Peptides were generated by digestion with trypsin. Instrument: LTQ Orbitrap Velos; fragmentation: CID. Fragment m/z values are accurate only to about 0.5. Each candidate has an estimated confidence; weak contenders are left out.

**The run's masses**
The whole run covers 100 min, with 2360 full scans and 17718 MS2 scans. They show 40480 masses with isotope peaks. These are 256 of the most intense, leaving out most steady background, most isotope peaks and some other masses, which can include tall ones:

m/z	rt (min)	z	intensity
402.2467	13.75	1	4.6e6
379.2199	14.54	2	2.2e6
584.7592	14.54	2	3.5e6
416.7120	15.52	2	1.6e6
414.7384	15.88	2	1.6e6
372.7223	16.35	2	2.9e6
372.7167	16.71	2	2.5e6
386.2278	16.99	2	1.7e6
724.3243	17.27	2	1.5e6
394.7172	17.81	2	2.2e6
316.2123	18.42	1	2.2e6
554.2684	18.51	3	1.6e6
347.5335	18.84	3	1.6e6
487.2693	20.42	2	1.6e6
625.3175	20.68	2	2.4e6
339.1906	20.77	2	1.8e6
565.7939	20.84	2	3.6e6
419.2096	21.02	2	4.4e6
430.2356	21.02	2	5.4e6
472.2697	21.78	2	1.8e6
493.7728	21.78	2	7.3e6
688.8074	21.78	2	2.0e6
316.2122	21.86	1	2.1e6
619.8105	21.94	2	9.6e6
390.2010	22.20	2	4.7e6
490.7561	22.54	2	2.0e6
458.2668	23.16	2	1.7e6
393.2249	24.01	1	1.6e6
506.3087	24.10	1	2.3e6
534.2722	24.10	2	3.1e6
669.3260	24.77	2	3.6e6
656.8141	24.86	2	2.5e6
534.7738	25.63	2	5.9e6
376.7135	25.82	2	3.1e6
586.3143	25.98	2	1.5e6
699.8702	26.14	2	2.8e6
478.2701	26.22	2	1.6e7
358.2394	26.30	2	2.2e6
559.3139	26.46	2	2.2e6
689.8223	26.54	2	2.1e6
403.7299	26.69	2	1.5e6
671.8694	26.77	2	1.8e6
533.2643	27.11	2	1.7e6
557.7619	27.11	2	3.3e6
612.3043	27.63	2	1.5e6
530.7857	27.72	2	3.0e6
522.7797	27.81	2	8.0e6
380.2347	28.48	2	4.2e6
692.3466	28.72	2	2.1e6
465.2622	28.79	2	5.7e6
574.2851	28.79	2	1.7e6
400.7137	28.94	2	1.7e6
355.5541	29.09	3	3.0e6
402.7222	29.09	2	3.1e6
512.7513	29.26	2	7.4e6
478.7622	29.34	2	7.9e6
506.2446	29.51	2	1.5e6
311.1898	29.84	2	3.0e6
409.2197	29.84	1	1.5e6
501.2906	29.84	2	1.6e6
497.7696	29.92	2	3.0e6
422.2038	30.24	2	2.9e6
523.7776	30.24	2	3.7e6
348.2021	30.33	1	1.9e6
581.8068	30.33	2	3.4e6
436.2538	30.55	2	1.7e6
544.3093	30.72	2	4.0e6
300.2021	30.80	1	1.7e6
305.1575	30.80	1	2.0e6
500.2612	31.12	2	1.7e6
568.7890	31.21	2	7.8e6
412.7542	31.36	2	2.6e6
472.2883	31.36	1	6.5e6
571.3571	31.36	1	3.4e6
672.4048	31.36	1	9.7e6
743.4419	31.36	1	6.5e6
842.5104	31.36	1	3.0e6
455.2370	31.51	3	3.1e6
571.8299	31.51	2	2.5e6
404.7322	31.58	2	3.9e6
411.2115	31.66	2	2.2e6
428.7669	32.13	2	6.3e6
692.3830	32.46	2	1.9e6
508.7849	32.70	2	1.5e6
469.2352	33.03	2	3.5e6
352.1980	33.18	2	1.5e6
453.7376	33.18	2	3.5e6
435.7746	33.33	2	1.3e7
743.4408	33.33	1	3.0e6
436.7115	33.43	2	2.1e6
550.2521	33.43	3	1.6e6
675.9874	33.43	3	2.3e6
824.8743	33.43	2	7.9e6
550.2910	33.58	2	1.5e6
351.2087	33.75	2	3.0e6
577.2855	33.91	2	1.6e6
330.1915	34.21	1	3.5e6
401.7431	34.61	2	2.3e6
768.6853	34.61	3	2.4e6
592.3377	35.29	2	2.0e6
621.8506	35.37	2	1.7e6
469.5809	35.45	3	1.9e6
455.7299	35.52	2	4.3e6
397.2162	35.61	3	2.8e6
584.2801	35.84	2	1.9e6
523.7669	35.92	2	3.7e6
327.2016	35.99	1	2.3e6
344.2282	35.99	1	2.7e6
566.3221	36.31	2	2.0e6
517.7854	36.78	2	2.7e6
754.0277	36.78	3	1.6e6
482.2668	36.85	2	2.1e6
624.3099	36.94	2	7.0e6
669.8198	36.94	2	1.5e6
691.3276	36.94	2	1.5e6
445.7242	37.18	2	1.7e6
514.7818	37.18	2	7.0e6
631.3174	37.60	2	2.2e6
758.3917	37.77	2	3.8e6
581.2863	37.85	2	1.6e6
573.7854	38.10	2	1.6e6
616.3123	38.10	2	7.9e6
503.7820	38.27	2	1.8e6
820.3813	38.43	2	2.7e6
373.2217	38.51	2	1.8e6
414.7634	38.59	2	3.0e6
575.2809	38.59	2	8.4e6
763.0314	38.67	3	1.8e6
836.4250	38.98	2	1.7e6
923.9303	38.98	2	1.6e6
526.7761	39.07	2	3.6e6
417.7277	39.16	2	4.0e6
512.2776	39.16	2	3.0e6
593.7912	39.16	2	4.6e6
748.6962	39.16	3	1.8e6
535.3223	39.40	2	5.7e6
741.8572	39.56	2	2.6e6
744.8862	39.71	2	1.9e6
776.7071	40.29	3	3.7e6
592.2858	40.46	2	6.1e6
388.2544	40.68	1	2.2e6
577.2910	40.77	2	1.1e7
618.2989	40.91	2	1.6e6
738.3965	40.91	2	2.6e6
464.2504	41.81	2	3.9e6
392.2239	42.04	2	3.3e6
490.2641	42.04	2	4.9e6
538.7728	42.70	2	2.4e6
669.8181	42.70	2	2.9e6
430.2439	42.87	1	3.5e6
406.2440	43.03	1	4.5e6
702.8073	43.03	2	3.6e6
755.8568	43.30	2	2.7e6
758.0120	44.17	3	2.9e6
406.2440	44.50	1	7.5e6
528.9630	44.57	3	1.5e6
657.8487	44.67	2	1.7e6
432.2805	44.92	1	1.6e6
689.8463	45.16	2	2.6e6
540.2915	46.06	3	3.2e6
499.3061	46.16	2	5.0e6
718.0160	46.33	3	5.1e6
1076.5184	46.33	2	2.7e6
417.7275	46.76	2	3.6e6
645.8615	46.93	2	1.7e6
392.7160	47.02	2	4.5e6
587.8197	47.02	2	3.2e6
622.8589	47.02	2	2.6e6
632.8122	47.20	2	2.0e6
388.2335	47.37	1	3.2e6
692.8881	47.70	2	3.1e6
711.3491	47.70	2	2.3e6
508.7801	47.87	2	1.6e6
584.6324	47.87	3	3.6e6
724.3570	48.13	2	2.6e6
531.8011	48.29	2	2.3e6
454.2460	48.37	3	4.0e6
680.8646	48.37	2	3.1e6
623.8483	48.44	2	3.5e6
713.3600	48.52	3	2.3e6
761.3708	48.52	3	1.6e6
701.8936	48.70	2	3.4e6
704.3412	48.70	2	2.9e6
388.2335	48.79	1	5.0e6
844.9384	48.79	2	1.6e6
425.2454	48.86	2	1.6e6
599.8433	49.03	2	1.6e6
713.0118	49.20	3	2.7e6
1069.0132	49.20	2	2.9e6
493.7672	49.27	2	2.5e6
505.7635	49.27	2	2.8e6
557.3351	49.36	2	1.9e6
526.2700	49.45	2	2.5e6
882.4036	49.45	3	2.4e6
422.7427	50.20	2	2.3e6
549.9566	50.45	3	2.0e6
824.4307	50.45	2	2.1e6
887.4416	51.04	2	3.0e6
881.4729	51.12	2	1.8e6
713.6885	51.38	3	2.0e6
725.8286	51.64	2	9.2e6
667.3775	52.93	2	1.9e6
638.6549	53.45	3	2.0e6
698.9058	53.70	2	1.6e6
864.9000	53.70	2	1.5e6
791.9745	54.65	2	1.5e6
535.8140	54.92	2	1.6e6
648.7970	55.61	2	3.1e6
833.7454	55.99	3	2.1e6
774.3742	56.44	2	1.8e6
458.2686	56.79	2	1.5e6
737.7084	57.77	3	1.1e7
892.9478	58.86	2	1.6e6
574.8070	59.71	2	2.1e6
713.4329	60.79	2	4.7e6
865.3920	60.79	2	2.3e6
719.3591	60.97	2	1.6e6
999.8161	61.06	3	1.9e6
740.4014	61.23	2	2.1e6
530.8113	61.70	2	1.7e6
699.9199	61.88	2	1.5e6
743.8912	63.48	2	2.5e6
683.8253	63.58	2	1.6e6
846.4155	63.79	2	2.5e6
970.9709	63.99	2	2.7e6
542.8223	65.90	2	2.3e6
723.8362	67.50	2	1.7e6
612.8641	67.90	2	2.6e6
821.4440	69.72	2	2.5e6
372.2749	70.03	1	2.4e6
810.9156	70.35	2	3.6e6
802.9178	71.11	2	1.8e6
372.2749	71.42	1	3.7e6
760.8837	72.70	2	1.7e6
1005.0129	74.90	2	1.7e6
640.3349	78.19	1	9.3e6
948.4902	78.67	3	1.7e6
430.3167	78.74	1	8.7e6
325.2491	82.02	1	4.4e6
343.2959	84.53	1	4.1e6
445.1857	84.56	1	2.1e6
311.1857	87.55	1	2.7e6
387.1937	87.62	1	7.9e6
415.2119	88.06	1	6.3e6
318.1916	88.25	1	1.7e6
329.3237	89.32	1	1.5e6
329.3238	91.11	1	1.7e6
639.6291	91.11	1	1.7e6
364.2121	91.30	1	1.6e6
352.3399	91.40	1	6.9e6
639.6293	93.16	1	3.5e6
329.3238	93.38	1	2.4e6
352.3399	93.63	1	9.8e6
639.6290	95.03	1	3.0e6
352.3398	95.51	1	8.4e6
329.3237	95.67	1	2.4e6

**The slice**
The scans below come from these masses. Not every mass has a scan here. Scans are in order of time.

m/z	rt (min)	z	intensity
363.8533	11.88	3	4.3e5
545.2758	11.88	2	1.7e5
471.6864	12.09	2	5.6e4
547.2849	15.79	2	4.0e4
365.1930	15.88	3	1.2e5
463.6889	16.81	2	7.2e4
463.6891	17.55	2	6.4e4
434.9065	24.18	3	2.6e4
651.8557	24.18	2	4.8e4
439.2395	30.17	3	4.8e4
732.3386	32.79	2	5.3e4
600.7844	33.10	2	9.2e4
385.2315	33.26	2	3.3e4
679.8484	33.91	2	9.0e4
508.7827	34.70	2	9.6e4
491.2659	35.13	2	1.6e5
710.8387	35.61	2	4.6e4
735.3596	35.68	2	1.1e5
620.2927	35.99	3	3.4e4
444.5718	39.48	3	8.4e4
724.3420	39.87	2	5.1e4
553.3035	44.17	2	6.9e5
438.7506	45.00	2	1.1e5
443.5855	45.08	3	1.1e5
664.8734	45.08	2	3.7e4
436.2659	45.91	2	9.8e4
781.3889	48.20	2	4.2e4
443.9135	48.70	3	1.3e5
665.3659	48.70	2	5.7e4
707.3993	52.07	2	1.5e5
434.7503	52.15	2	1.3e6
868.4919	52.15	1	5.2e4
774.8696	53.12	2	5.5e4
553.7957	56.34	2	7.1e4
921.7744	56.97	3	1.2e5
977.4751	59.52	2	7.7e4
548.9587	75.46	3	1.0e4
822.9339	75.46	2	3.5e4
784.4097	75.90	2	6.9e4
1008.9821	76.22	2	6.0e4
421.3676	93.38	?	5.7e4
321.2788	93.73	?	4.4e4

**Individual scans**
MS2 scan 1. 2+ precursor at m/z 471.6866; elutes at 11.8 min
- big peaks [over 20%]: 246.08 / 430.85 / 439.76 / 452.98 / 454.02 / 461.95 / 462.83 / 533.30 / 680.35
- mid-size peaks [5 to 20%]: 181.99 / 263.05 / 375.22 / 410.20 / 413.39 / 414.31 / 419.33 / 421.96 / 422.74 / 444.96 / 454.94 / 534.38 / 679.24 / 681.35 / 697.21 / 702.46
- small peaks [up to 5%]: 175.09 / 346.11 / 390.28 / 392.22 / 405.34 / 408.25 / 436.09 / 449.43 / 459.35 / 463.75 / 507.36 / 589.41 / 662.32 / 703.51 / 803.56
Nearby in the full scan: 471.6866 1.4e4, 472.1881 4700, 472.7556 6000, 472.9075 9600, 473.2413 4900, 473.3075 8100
Shortlist:
1) DM[Oxidation]M[Oxidation]GTEAR	99%
Annotated peaks:
680.35	y6
533.30	y5
246.08	y2
414.31	y7^2+
410.20	b3
263.05	b2
681.35	y6 13C
375.22	y3
534.38	y5 13C
679.24	b6-H2O
697.21	b6
175.09	y1
392.22	b3-H2O
662.32	y6-H2O

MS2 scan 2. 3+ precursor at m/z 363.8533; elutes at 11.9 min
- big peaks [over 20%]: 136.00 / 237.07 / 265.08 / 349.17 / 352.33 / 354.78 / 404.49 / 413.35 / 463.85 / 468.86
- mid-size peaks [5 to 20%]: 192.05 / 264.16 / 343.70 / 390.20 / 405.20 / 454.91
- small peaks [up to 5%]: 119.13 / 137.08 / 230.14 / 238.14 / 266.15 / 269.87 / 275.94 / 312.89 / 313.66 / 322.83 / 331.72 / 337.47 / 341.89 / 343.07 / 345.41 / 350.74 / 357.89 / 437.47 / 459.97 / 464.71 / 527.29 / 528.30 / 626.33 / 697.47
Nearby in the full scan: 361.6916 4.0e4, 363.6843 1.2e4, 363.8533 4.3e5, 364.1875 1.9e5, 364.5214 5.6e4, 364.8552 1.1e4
Shortlist:
1) YTQAVHNTR	99%
Annotated peaks:
463.85	y8^2+
413.35	y7^2+
349.17	y6^2+
136.00	imm(Y)
237.07	a2
265.08	b2
264.16	y4^2+
390.20	y3
527.29	y4
350.74	b6^2+
697.47	y6
626.33	y5
528.30	y4 13C

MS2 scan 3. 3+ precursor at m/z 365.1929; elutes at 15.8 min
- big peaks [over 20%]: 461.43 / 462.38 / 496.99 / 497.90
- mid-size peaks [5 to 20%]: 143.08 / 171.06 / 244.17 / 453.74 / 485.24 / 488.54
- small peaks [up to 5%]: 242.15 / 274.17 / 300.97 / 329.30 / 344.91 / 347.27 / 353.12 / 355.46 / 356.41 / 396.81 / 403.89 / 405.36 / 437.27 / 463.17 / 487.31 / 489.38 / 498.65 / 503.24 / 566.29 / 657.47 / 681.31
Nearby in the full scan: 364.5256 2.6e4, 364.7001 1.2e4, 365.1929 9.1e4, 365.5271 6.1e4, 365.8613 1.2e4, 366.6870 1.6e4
Shortlist:
1) VANKDEYVR	99%
Annotated peaks:
497.90	y8^2+
462.38	y7^2+
171.06	b2
437.27	y3
274.17	y2
405.36	y6^2+
681.31	y5
329.30	b6^2+
566.29	y4

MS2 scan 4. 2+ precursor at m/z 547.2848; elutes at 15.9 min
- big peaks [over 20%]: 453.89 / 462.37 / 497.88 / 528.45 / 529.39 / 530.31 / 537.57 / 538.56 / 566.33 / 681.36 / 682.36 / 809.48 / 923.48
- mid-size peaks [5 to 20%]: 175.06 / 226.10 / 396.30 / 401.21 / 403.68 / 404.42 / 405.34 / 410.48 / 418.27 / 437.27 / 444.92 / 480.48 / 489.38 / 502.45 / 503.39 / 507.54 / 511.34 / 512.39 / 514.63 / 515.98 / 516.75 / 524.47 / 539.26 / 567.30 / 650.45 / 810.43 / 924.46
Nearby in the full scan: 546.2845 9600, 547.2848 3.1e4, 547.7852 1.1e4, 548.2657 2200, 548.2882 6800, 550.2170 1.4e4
Same neutral mass as scan 3, at another charge and at about the same time. Shared peaks include scan 3's y3, y4, y5, y6^2+, y7^2+ and y8^2+.
Shortlist:
1) VANKDEYVR	99%
Annotated peaks:
462.37	y7^2+
681.36	y5
497.88	y8^2+
538.56	precursor-H2O^2+
528.45	b5
566.33	y4
809.48	y6
682.36	y5 13C
923.48	y7
437.27	y3
511.34	b5-NH3
539.26	precursor-NH3^2+
405.34	y6^2+
924.46	y7 13C
567.30	y4 13C
175.06	y1
810.43	y6 13C
396.30	b4-NH3

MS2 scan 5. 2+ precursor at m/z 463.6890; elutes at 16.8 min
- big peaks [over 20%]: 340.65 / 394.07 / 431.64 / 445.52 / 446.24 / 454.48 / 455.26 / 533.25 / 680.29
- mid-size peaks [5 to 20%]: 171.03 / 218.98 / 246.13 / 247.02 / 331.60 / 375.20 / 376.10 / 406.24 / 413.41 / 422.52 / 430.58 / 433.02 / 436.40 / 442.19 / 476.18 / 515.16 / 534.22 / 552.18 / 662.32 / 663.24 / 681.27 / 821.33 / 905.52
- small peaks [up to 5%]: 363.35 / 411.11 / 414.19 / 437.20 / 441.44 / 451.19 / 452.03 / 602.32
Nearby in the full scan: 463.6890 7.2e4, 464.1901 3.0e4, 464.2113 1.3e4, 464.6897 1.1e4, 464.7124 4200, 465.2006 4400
Against scan 1, this peptide measures about 16.00 Da lighter. The peaks in common include scan 1's y2, y3, y5 and y6. Moved by the same mass, divided by the ion's charge: scan 1's b2 to 247.02, b3 to 394.07, y7^2+ to 406.24.
Shortlist:
1) DMM[Oxidation]GTEAR	99%
Annotated peaks:
533.25	y5
454.48	precursor-H2O^2+
680.29	y6
340.65	y6^2+
394.07	b3
218.98	a2
406.24	y7^2+
375.20	y3
534.22	y5 13C
247.02	b2
331.60	y6-H2O^2+
246.13	y2
476.18	y4
515.16	y5-H2O
662.32	y6-H2O
552.18	b5
433.02	b4-H2O
451.19	b4

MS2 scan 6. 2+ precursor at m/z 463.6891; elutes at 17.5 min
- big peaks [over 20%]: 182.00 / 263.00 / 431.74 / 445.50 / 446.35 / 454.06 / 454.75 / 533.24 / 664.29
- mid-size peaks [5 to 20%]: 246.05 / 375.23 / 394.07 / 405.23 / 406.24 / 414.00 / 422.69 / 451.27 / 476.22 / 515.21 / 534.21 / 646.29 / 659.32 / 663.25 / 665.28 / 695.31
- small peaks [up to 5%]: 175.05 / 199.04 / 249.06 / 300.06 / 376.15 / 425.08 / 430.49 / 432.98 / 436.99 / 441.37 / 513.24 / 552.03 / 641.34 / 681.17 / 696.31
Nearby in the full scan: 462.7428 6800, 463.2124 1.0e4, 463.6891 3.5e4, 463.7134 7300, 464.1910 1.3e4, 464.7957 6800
Same precursor as scan 5. A modification may sit on another residue here, which would move the fragments between the two sites. The peaks in common include scan 5's b3, b5, y2, y3, y4, y5 and y7^2+.
Shortlist:
1) DM[Oxidation]MGTEAR	99%
Annotated peaks:
664.29	y6
533.24	y5
454.75	precursor-H2O^2+
263.00	b2
246.05	y2
394.07	b3
665.28	y6 13C
476.22	y4
534.21	y5 13C
375.23	y3
406.24	y7^2+
646.29	y6-H2O
515.21	y5-H2O
663.25	b6-H2O
175.05	y1
681.17	b6
552.03	b5

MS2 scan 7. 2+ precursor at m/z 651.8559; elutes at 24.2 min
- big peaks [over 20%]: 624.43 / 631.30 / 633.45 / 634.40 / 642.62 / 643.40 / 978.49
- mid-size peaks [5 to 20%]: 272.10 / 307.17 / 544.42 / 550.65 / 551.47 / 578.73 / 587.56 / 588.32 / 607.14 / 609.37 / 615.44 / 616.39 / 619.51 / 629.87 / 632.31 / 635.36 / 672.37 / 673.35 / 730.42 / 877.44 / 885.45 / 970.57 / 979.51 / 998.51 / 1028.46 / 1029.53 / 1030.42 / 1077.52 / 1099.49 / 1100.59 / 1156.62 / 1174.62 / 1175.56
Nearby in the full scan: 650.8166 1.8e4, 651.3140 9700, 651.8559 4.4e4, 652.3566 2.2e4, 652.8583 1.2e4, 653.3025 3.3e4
Shortlist:
1) KPVTFVPSNEGK	99%
Annotated peaks:
642.62	precursor-H2O^2+
631.30	y6
978.49	y9
672.37	b6
1174.62	y11
1099.49	b10
730.42	y7
1077.52	y10
979.51	y9 13C
877.44	y8
1175.56	y11 13C
632.31	y6 13C
673.35	b6 13C
1100.59	b10 13C
307.17	b3-H2O
970.57	b9

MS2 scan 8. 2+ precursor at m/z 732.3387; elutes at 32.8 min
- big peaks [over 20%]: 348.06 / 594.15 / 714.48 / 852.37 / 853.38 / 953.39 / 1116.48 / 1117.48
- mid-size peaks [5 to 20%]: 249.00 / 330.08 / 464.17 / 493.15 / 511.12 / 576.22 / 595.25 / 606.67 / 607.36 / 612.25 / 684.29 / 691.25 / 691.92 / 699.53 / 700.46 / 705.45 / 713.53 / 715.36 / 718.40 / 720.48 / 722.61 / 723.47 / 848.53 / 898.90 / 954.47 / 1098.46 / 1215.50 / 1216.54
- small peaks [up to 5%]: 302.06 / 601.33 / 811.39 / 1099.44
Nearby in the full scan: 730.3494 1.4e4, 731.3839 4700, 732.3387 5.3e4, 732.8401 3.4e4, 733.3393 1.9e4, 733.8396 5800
Shortlist:
1) M[Oxidation]TVYTPAGYETSK	99%
Annotated peaks:
1116.48	y10
852.37	y8
953.39	y9
1117.48	y10 13C
853.38	y8 13C
594.15	b5-H2O
348.06	b3
954.47	y9 13C
1215.50	y11
723.47	precursor-H2O^2+
249.00	b2
691.25	b6-H2O
511.12	b4
612.25	b5
1216.54	y11 13C
330.08	b3-H2O
1098.46	y10-H2O
595.25	b5-H2O 13C
493.15	b4-H2O
684.29	y6
464.17	y4

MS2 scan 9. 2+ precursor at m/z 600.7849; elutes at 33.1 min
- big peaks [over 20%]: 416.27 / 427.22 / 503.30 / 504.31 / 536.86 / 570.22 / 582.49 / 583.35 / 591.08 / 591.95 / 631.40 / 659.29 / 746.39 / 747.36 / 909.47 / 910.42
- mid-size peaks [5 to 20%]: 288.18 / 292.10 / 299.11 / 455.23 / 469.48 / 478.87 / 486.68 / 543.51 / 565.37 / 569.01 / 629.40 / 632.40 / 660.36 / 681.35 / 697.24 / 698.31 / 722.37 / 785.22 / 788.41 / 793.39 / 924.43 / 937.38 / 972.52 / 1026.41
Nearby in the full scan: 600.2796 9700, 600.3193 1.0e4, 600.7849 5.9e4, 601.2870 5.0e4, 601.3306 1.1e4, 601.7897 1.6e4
Shortlist:
1) AGYYDQSGALR	99%
Annotated peaks:
746.39	y7
909.47	y8
536.86	y9^2+
503.30	y5
591.95	precursor-H2O^2+
631.40	y6
570.22	b5
416.27	y4
747.36	y7 13C
427.22	a4
910.42	y8 13C
292.10	b3
455.23	b4
698.31	b6
565.37	y10^2+
1026.41	b10
785.22	b7
288.18	y2
681.35	b6-NH3
632.40	y6 13C

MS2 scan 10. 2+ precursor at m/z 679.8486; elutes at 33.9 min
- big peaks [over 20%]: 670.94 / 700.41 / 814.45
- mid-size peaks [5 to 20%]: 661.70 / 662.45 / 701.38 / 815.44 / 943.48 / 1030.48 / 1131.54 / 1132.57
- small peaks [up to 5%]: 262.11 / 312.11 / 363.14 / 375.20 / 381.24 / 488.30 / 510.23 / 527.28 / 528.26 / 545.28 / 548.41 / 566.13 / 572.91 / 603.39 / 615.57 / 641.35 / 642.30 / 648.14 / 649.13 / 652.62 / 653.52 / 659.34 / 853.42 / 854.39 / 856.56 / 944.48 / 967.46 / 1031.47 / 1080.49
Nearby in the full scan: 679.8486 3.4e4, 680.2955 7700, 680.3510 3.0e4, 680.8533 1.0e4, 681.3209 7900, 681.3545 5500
Shortlist:
1) QVTSENPDLISR	99%
Annotated peaks:
670.94	precursor-H2O^2+
700.41	y6
814.45	y7
1131.54	y10
943.48	y8
1030.48	y9
701.38	y6 13C
815.44	y7 13C
1132.57	y10 13C
488.30	y4
262.11	y2
527.28	b5-H2O
375.20	y3
642.30	b6-NH3
1080.49	b10-NH3
967.46	b9-NH3
853.42	b8-H2O
659.34	b6
641.35	b6-H2O
312.11	b3-NH3
545.28	b5
1031.47	y9 13C
944.48	y8 13C
603.39	y5

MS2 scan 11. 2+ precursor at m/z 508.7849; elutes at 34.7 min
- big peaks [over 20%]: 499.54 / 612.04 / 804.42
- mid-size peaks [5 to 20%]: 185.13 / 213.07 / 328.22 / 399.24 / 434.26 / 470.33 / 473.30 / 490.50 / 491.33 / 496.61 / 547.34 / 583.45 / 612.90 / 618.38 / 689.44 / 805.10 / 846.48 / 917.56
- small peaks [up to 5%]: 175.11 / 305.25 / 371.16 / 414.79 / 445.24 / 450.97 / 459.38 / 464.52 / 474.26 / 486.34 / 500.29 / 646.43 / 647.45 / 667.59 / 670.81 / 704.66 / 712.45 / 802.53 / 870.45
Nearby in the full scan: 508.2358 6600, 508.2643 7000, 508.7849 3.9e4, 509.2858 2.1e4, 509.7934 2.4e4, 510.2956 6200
Shortlist:
1) VLDAAIEASK	99%
Annotated peaks:
804.42	y8
499.54	precursor-H2O^2+
547.34	y5
618.38	y6
689.44	y7
213.07	b2
185.13	a2
470.33	b5
583.45	b6
328.22	b3
434.26	y4
917.56	y9
399.24	b4
459.38	y9^2+
305.25	y3
870.45	b9
712.45	b7

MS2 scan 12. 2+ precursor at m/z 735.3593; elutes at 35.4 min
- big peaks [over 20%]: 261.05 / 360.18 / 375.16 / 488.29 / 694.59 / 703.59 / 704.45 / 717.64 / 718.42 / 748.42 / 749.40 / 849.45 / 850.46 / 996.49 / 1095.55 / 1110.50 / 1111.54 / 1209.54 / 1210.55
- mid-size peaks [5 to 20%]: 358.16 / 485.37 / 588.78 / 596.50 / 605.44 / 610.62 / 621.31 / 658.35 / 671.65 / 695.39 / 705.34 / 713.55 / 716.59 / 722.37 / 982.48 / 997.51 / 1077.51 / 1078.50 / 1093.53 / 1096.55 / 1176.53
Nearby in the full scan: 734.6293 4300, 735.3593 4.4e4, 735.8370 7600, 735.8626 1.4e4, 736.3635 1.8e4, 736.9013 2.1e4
Shortlist:
1) M[Oxidation]LVNM[Oxidation]TPYINNK	99%
Annotated peaks:
1110.50	y9
748.42	y6
1111.54	y9 13C
849.45	y7
375.16	y3
1209.54	y10 or b10
360.18	b3
1095.55	b9
488.29	y4
749.40	y6 13C
261.05	y2 or b2
996.49	y8
850.46	y7 13C
722.37	b6
1078.50	b9-NH3
621.31	b5
1093.53	y9-NH3
605.44	y10^2+
982.48	b8
1077.51	b9-H2O
1096.55	b9 13C
997.51	y8 13C
358.16	y3-NH3

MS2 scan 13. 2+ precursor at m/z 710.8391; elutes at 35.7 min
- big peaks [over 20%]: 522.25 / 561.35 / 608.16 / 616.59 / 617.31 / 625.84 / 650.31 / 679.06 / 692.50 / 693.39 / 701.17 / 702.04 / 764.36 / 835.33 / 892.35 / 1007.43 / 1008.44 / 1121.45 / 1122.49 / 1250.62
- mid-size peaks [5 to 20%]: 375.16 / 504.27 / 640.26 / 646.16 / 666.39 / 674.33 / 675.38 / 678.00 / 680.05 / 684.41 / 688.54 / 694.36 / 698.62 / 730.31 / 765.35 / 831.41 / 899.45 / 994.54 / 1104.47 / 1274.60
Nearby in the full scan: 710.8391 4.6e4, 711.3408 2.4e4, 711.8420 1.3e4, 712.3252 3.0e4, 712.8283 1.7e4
Shortlist:
1) AVENN[Deamidated]GANQFEVK	98%
Annotated peaks:
625.84	y11^2+
1007.43	y9
764.36	y6
561.35	y10^2+
1121.45	y10
522.25	y4
1008.44	y9 13C
835.33	y7
892.35	y8
650.31	y5
1122.49	y10 13C
1250.62	y11
666.39	y12-H2O^2+
375.16	y3
765.35	y6 13C
1274.60	b12
675.38	y12^2+
899.45	b9
1104.47	y10-NH3
640.26	b7-NH3
504.27	y4-H2O or y9^2+

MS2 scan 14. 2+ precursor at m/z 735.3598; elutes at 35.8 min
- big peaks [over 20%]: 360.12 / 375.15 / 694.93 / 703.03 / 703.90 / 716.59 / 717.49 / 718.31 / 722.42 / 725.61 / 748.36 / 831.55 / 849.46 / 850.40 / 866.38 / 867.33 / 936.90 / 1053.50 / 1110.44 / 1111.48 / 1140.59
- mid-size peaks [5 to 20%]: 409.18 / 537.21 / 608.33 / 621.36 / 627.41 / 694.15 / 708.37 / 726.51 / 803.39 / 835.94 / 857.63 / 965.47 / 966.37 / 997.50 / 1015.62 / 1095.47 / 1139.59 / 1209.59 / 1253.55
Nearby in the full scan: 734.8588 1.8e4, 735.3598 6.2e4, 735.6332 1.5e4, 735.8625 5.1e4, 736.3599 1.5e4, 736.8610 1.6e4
The same precursor as scan 12 and at about the same time. The peaks in common include that scan's b3, b5, b6, b9, y3, y6, y7 and y9.
Shortlist:
1) M[Oxidation]LVNM[Oxidation]TPYINNK	90%
Annotated peaks:
1110.44	y9
748.36	y6
375.15	y3
849.46	y7
1111.48	y9 13C
360.12	b3
722.42	b6
1209.59	y10 or b10
1095.47	b9
621.36	b5
965.47	b8-NH3

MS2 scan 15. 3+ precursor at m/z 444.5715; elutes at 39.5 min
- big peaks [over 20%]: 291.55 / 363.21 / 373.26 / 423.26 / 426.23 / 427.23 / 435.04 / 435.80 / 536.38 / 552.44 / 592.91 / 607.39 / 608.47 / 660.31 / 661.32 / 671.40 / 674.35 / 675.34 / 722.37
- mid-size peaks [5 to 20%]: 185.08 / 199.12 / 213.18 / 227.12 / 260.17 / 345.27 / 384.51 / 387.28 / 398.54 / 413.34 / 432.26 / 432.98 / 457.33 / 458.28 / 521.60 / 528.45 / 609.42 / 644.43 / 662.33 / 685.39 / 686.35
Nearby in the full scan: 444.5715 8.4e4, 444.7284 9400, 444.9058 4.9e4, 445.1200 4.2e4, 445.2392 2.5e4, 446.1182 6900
Shortlist:
1) FKNYGDAYILK	99%
Annotated peaks:
536.38	y4
373.26	y3
592.91	y10^2+
363.21	b6^2+
722.37	y6
607.39	y5
260.17	y2
398.54	b7^2+

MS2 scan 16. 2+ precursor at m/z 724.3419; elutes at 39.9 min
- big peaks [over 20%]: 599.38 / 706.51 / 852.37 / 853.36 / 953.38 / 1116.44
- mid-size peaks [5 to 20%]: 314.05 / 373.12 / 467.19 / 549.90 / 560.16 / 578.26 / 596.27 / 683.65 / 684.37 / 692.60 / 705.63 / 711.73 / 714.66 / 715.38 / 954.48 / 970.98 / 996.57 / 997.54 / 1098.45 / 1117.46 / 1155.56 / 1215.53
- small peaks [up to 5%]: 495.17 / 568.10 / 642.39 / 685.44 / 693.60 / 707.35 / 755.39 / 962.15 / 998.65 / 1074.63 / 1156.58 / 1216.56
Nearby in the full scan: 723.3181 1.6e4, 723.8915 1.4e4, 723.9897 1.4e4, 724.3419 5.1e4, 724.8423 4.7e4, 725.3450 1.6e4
Relative to scan 8, this peptide measures about 15.99 Da lighter. Recurring here: scan 8's y6, y8, y9, y10 and y11. Shifted by that mass: that scan's b4 to 495.17, b5 to 596.27.
Shortlist:
1) MTVYTPAGYETSK	99%
Annotated peaks:
852.37	y8
953.38	y9
1116.44	y10
853.36	y8 13C
599.38	y11-H2O^2+
578.26	b5-H2O
715.38	precursor-H2O^2+
954.48	y9 13C
314.05	b3-H2O
1215.53	y11
596.27	b5
1117.46	y10 13C
1098.45	y10-H2O
684.37	y6
549.90	y10-H2O^2+
467.19	a4
1216.56	y11 13C
495.17	b4
755.39	y7
568.10	a5
685.44	y6 13C

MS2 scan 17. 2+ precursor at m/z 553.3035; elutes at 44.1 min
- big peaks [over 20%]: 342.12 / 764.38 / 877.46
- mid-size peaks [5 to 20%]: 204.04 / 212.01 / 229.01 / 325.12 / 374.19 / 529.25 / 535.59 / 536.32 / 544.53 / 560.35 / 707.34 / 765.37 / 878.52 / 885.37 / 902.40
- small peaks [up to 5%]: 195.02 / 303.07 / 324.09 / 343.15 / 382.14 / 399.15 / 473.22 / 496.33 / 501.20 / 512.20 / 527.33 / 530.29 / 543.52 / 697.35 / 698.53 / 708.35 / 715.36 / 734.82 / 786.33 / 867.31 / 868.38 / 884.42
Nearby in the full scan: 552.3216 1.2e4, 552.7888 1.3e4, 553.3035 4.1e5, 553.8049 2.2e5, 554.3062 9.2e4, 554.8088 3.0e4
Shortlist:
1) NNLGFSVAVGK	99%
Annotated peaks:
764.38	y8
877.46	y9
342.12	b3
544.53	precursor-H2O^2+
229.01	b2
707.34	y7
765.37	y8 13C
560.35	y6
885.37	b9-NH3
204.04	y2
902.40	b9
374.19	y4
325.12	b3-NH3
529.25	b5-NH3
878.52	y9 13C
212.01	b2-NH3
473.22	y5
303.07	y3
399.15	b4
324.09	b3-H2O
884.42	b9-H2O
496.33	y10^2+
786.33	b8-NH3
382.14	b4-NH3
715.36	b7-NH3
530.29	b5-NH3 13C
708.35	y7 13C

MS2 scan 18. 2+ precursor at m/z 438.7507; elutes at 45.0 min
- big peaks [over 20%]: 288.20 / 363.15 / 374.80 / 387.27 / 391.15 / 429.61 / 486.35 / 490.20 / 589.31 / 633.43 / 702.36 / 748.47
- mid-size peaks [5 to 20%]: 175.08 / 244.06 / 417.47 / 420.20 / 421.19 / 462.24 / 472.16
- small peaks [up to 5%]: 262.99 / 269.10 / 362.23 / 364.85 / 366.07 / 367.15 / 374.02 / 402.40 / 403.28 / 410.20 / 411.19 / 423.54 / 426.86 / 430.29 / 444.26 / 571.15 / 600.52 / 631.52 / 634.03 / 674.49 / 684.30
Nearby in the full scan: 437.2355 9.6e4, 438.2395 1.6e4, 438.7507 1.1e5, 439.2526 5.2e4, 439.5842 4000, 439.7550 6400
Shortlist:
1) GADFVVIR	99%
Annotated peaks:
387.27	y3
486.35	y4
490.20	b5
748.47	y6
429.61	precursor-H2O^2+
633.43	y5
391.15	b4
589.31	b6
288.20	y2
702.36	b7
363.15	a4
374.80	y6^2+
244.06	b3
175.08	y1
472.16	b5-H2O
462.24	a5
410.20	y7^2+
684.30	b7-H2O

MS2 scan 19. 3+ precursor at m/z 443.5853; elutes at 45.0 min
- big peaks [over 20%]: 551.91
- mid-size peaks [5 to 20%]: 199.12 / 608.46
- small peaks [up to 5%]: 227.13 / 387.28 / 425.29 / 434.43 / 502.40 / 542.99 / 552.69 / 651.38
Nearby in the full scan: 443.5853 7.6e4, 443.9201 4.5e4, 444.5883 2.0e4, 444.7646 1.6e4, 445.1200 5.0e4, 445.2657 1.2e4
Shortlist:
1) LIVDDLDVNGKK	90%
Annotated peaks:
551.91	y10^2+
608.46	y11^2+
199.12	a2
502.40	y9^2+
227.13	b2

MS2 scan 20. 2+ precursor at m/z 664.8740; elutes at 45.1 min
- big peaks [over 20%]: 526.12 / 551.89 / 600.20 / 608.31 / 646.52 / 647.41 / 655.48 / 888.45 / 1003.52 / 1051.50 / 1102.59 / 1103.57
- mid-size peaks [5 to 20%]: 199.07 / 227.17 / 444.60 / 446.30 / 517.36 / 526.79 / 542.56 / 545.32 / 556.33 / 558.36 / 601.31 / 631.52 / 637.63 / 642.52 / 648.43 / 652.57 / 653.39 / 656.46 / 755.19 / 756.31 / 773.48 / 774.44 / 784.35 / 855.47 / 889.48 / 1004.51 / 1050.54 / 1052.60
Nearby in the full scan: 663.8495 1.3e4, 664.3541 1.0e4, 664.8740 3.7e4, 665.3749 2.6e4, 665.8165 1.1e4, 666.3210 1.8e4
The same neutral mass as scan 19, in a different charge state and at about the same time. Shared peaks include that scan's b2, y10^2+ and y11^2+.
Shortlist:
1) LIVDDLDVNGKK	99%
Annotated peaks:
551.89	y10^2+
1102.59	y10
1003.52	y9
655.48	precursor-H2O^2+
608.31	y11^2+
1103.57	y10 13C
888.45	y8
545.32	y5
773.48	y7
1004.51	y9 13C
227.17	b2
784.35	b7
446.30	y4
199.07	a2
556.33	b5
855.47	a8
889.48	y8 13C
774.44	y7 13C

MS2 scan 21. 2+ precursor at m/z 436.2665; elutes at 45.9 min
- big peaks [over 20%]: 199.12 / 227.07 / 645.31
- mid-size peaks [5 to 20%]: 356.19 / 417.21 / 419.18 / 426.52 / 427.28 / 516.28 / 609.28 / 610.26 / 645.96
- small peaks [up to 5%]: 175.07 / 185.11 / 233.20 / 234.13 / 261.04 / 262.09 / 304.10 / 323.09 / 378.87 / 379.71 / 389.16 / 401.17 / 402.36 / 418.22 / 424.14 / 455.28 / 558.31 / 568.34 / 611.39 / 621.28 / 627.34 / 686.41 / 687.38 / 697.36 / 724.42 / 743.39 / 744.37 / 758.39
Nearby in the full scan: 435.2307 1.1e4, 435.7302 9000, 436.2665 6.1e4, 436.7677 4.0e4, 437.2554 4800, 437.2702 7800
Shortlist:
1) LIEVLER	95%
Annotated peaks:
645.31	y5
199.12	a2
227.07	b2
516.28	y4
417.21	y3
356.19	b3
304.10	y2
455.28	b4
758.39	y6
627.34	y5-H2O
568.34	b5

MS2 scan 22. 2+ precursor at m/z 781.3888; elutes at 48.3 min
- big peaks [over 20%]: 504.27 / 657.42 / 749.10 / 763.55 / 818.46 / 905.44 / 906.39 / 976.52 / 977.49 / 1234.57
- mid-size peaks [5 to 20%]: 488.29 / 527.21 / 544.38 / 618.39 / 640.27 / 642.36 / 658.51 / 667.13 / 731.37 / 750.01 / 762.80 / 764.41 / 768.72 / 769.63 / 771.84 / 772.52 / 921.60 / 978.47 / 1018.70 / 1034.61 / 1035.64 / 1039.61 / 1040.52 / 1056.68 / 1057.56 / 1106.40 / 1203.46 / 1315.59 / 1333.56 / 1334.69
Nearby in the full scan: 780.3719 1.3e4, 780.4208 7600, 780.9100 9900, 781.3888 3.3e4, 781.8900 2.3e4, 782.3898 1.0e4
Shortlist:
1) INDSNISSLDDLQK	90%
Annotated peaks:
905.44	y8
818.46	y7
906.39	y8 13C
657.42	b6
1334.69	y12
618.39	y5
772.52	precursor-H2O^2+
731.37	y6
640.27	b6-NH3
544.38	b5
1018.70	y9
527.21	b5-NH3

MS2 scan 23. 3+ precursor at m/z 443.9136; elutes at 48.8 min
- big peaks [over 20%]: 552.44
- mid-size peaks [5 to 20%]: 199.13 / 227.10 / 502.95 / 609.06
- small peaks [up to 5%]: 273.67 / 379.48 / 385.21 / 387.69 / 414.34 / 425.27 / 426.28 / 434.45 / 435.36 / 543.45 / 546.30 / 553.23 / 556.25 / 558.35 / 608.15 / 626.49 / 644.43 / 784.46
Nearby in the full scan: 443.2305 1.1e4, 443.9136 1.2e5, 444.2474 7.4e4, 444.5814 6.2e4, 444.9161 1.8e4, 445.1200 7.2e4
Shortlist:
1) LIVDDLDVN[Deamidated]GKK	85%
Annotated peaks:
552.44	y10^2+
609.06	y11^2+
199.13	a2
502.95	y9^2+
227.10	b2
546.30	y5
784.46	b7
273.67	y5^2+

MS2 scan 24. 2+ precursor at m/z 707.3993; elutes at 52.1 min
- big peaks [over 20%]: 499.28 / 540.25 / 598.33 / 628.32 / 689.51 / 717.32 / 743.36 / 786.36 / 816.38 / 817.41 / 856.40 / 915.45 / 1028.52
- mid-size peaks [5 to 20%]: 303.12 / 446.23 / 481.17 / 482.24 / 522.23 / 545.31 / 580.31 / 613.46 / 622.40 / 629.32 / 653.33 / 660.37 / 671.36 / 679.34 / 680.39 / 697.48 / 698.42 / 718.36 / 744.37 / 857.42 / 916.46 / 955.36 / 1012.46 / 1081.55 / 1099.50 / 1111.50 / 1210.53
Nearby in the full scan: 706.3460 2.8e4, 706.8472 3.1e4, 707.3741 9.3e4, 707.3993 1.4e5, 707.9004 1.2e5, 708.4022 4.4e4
Shortlist:
1) VASQLVVGDVIEGK	99%
Annotated peaks:
816.38	y8
717.32	y7
915.45	y9
598.33	b6
1028.52	y10
817.41	y8 13C
499.28	b5
916.46	y9 13C
613.46	y12-H2O^2+
660.37	y6
679.34	b7-H2O
622.40	y12^2+
697.48	b7
718.36	y7 13C
580.31	b6-H2O
1081.55	b11
446.23	y4
545.31	y5
482.24	b5-NH3
481.17	b5-H2O
1210.53	b12

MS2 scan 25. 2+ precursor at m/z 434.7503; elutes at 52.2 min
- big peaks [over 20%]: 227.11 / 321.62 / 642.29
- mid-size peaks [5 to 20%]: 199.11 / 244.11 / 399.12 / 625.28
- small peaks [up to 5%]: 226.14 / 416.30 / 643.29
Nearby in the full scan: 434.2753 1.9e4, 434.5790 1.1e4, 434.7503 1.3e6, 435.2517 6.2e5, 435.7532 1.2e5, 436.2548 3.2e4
Shortlist:
1) ILPWDPK	90%
Annotated peaks:
642.29	y5
321.62	y5^2+
227.11	b2
199.11	a2
244.11	y2
643.29	y5 13C
226.14	y2-H2O

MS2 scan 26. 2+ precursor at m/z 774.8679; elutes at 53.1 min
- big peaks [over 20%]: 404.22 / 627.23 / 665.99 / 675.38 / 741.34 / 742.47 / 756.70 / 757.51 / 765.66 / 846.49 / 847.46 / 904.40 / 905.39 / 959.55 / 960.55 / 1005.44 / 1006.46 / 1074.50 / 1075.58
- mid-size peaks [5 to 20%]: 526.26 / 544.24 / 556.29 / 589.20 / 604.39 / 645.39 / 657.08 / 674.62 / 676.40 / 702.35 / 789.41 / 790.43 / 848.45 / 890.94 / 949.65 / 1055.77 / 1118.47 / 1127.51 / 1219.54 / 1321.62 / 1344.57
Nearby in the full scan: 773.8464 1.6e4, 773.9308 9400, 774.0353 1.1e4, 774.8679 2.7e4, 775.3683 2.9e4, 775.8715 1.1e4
Shortlist:
1) SIETLTYNADM[Oxidation]FK	99%
Annotated peaks:
1005.44	y8
904.40	y7
1006.46	y8 13C
741.34	y6
627.23	y5
742.47	y6 13C
665.99	y11-H2O^2+
556.29	y4
526.26	b5-H2O
790.43	b7-H2O
1118.47	y9
1219.54	y10
544.24	b5
645.39	b6

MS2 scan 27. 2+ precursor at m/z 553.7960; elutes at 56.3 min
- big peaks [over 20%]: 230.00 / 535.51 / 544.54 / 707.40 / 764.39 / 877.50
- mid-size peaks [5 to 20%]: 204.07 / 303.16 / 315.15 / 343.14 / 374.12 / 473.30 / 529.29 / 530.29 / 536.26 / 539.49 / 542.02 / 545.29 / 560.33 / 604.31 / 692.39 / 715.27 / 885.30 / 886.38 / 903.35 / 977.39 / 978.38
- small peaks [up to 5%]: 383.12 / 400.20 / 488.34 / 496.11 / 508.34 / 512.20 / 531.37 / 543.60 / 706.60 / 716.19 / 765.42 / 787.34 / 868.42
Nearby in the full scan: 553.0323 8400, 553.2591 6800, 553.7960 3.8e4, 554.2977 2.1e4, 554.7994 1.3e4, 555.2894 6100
Compared with scan 17, this peptide measures about 0.99 Da heavier. Recurring here: scan 17's y2, y3, y4, y5, y6, y7, y8 and y9.
Shortlist:
1) N[Deamidated]NLGFSVAVGK	55%
2) NN[Deamidated]LGFSVAVGK	40%
The fragments leave the site open.
Annotated peaks (best match):
764.39	y8
707.40	y7
544.54	precursor-H2O^2+
230.00	b2
877.50	y9
560.33	y6
530.29	b5-NH3
903.35	b9
204.07	y2
343.14	b3
886.38	b9-NH3
374.12	y4
473.30	y5
315.15	a3
715.27	b7-H2O
303.16	y3
529.29	b5-H2O
787.34	b8-NH3
400.20	b4
383.12	b4-NH3
531.37	b5-NH3 13C
765.42	y8 13C

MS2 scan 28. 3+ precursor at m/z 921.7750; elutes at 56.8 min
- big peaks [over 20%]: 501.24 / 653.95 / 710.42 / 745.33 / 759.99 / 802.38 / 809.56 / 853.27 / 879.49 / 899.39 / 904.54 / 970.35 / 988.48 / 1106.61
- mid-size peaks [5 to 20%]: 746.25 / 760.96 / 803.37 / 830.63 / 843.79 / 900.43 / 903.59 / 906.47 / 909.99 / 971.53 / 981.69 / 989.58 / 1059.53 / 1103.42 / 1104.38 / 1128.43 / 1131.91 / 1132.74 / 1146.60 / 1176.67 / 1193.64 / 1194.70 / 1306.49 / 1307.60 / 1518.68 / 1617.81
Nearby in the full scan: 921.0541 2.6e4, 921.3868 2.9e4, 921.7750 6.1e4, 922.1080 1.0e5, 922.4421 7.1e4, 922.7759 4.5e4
Shortlist:
1) NM[Oxidation]ITGAAQM[Oxidation]DGAILVVSDADGPMPQTK	90%
Annotated peaks:
759.99	b15^2+
809.56	b16^2+
710.42	b14^2+
653.95	b13^2+
853.27	b17^2+
1194.70	b24^2+
1306.49	b13
843.79	b17-H2O^2+
1518.68	b15
1128.43	y11-H2O
1617.81	b16
1193.64	b12
1059.53	y10
1146.60	y11
1307.60	b13 13C

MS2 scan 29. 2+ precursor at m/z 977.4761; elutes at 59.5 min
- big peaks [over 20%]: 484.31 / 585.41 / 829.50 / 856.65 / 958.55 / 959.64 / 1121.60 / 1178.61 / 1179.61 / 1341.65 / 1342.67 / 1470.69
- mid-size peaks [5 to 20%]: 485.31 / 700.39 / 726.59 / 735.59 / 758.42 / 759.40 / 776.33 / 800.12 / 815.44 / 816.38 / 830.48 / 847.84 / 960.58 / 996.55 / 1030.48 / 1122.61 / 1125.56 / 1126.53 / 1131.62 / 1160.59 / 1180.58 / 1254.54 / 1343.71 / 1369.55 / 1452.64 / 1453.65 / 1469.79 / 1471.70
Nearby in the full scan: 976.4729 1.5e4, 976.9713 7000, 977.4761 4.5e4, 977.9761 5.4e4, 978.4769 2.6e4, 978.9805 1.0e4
Shortlist:
1) EILEQYGYEEDTPIVR	99%
Annotated peaks:
1178.61	y10
958.55	y8
1341.65	y11
1179.61	y10 13C
829.50	y7
959.64	y8 13C
484.31	y4
1342.67	y11 13C
1121.60	y9
1470.69	b12
585.41	y5
856.65	y14^2+
700.39	y6
776.33	b6
1471.70	b12 13C
1469.79	y12
758.42	b6-H2O
830.48	y7 13C
1125.56	b9
1122.61	y9 13C
1452.64	b12-H2O
485.31	b4
996.55	b8
726.59	y12-H2O^2+
735.59	y12^2+
1160.59	y10-H2O
1254.54	b10
816.38	b7-NH3
1126.53	b9 13C
1369.55	b11
815.44	b7-H2O
800.12	y13^2+

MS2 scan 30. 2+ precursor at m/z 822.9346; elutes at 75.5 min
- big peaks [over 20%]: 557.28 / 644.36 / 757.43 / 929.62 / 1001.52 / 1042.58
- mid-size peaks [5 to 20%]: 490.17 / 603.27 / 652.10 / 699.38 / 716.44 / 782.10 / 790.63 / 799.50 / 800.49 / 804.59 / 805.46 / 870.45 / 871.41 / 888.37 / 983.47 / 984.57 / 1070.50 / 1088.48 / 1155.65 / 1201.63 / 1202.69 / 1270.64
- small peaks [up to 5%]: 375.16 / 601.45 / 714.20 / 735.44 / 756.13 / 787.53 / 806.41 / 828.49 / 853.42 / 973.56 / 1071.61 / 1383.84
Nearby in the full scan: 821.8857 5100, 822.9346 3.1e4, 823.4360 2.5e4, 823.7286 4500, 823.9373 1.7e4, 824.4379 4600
Shortlist:
1) M[Oxidation]NLDLLTAISPIDGR	99%
Annotated peaks:
644.36	y6
929.62	y9
1001.52	b9
757.43	y7
557.28	y5
1042.58	y10
888.37	b8
1088.48	b10
983.47	b9-H2O
716.44	b6
870.45	b8-H2O
699.38	b6-NH3
1270.64	y12
984.57	b9-H2O 13C
1155.65	y11
1070.50	b10-H2O
799.50	b7-H2O
603.27	b5
490.17	b4
973.56	a9
828.49	y8
375.16	b3
1383.84	y13

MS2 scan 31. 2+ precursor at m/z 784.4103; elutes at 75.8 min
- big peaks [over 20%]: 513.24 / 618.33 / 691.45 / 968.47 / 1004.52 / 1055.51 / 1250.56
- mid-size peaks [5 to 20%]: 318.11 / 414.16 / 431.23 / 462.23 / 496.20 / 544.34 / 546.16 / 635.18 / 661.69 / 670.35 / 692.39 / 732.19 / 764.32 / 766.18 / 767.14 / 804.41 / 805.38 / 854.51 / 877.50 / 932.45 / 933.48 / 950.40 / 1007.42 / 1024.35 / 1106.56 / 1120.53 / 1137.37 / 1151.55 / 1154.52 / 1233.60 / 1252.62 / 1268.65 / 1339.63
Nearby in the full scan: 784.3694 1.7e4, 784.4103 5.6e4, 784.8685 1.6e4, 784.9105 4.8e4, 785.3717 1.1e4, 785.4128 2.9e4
Shortlist:
1) DIANVSNYFLIGGGK	99%
Annotated peaks:
1055.51	y10
691.45	y7
1250.56	b11
513.24	b5
968.47	y9
318.11	y4
670.35	y13^2+
1154.52	y11
854.51	y8
1268.65	y12
877.50	b8
431.23	y5
544.34	y6
1007.42	b9-NH3
1233.60	b11-NH3
496.20	b5-NH3
692.39	y7 13C
1339.63	y13
1120.53	b10-NH3
1024.35	b9

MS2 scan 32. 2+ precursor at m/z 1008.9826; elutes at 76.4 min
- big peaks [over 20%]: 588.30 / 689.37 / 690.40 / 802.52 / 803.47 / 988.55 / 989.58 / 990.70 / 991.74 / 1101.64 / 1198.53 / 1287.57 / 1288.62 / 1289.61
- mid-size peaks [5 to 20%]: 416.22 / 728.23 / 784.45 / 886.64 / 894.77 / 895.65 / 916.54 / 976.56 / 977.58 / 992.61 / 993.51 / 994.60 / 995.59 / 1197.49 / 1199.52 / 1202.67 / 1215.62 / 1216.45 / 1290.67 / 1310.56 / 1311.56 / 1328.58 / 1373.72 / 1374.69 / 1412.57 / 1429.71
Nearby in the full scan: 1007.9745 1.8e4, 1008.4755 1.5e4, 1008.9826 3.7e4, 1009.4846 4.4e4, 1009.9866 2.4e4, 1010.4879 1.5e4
Shortlist:
1) DLADDNGNTLWLTGDQIR	99%
Annotated peaks:
988.55	y8
802.52	y7
689.37	y6
989.58	y8 13C
588.30	y5
803.47	y7 13C
1101.64	y9
1198.53	b11-NH3
690.40	y6 13C
1328.58	b12
1215.62	b11
1429.71	b13
416.22	y3
1202.67	y10
1310.56	b12-H2O
1197.49	b11-H2O
1199.52	b11-NH3 13C
1412.57	b13-NH3
1216.45	b11 13C
1374.69	y12 13C
1373.72	y12
784.45	y7-H2O

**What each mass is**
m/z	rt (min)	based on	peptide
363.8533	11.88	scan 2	YTQAVHNTR
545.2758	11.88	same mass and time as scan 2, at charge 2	YTQAVHNTR
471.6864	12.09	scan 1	DM[Oxidation]M[Oxidation]GTEAR
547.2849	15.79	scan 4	VANKDEYVR
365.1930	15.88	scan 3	VANKDEYVR
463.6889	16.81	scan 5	DMM[Oxidation]GTEAR
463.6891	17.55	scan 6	DM[Oxidation]MGTEAR
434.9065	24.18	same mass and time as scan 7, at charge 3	KPVTFVPSNEGK
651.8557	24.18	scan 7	KPVTFVPSNEGK
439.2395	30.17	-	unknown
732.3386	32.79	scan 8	M[Oxidation]TVYTPAGYETSK
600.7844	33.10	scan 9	AGYYDQSGALR
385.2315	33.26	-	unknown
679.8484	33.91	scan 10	QVTSENPDLISR
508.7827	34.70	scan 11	VLDAAIEASK
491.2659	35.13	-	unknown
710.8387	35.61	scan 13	AVENN[Deamidated]GANQFEVK
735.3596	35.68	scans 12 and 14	M[Oxidation]LVNM[Oxidation]TPYINNK
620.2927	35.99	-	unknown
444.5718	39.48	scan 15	FKNYGDAYILK
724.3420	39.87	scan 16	MTVYTPAGYETSK
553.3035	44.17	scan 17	NNLGFSVAVGK
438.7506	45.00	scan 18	GADFVVIR
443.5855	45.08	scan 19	LIVDDLDVNGKK
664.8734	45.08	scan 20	LIVDDLDVNGKK
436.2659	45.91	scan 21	LIEVLER
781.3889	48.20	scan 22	INDSNISSLDDLQK
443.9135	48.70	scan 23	LIVDDLDVN[Deamidated]GKK
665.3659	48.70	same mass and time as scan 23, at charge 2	LIVDDLDVN[Deamidated]GKK
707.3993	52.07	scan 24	VASQLVVGDVIEGK
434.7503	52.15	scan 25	ILPWDPK
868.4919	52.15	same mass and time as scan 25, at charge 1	ILPWDPK
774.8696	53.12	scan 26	SIETLTYNADM[Oxidation]FK
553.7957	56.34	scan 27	N[Deamidated]NLGFSVAVGK (site uncertain)
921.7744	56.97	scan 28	NM[Oxidation]ITGAAQM[Oxidation]DGAILVVSDADGPMPQTK
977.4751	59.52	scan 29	EILEQYGYEEDTPIVR
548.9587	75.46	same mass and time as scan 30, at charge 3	M[Oxidation]NLDLLTAISPIDGR
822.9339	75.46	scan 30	M[Oxidation]NLDLLTAISPIDGR
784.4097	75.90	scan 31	DIANVSNYFLIGGGK
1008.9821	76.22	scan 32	DLADDNGNTLWLTGDQIR
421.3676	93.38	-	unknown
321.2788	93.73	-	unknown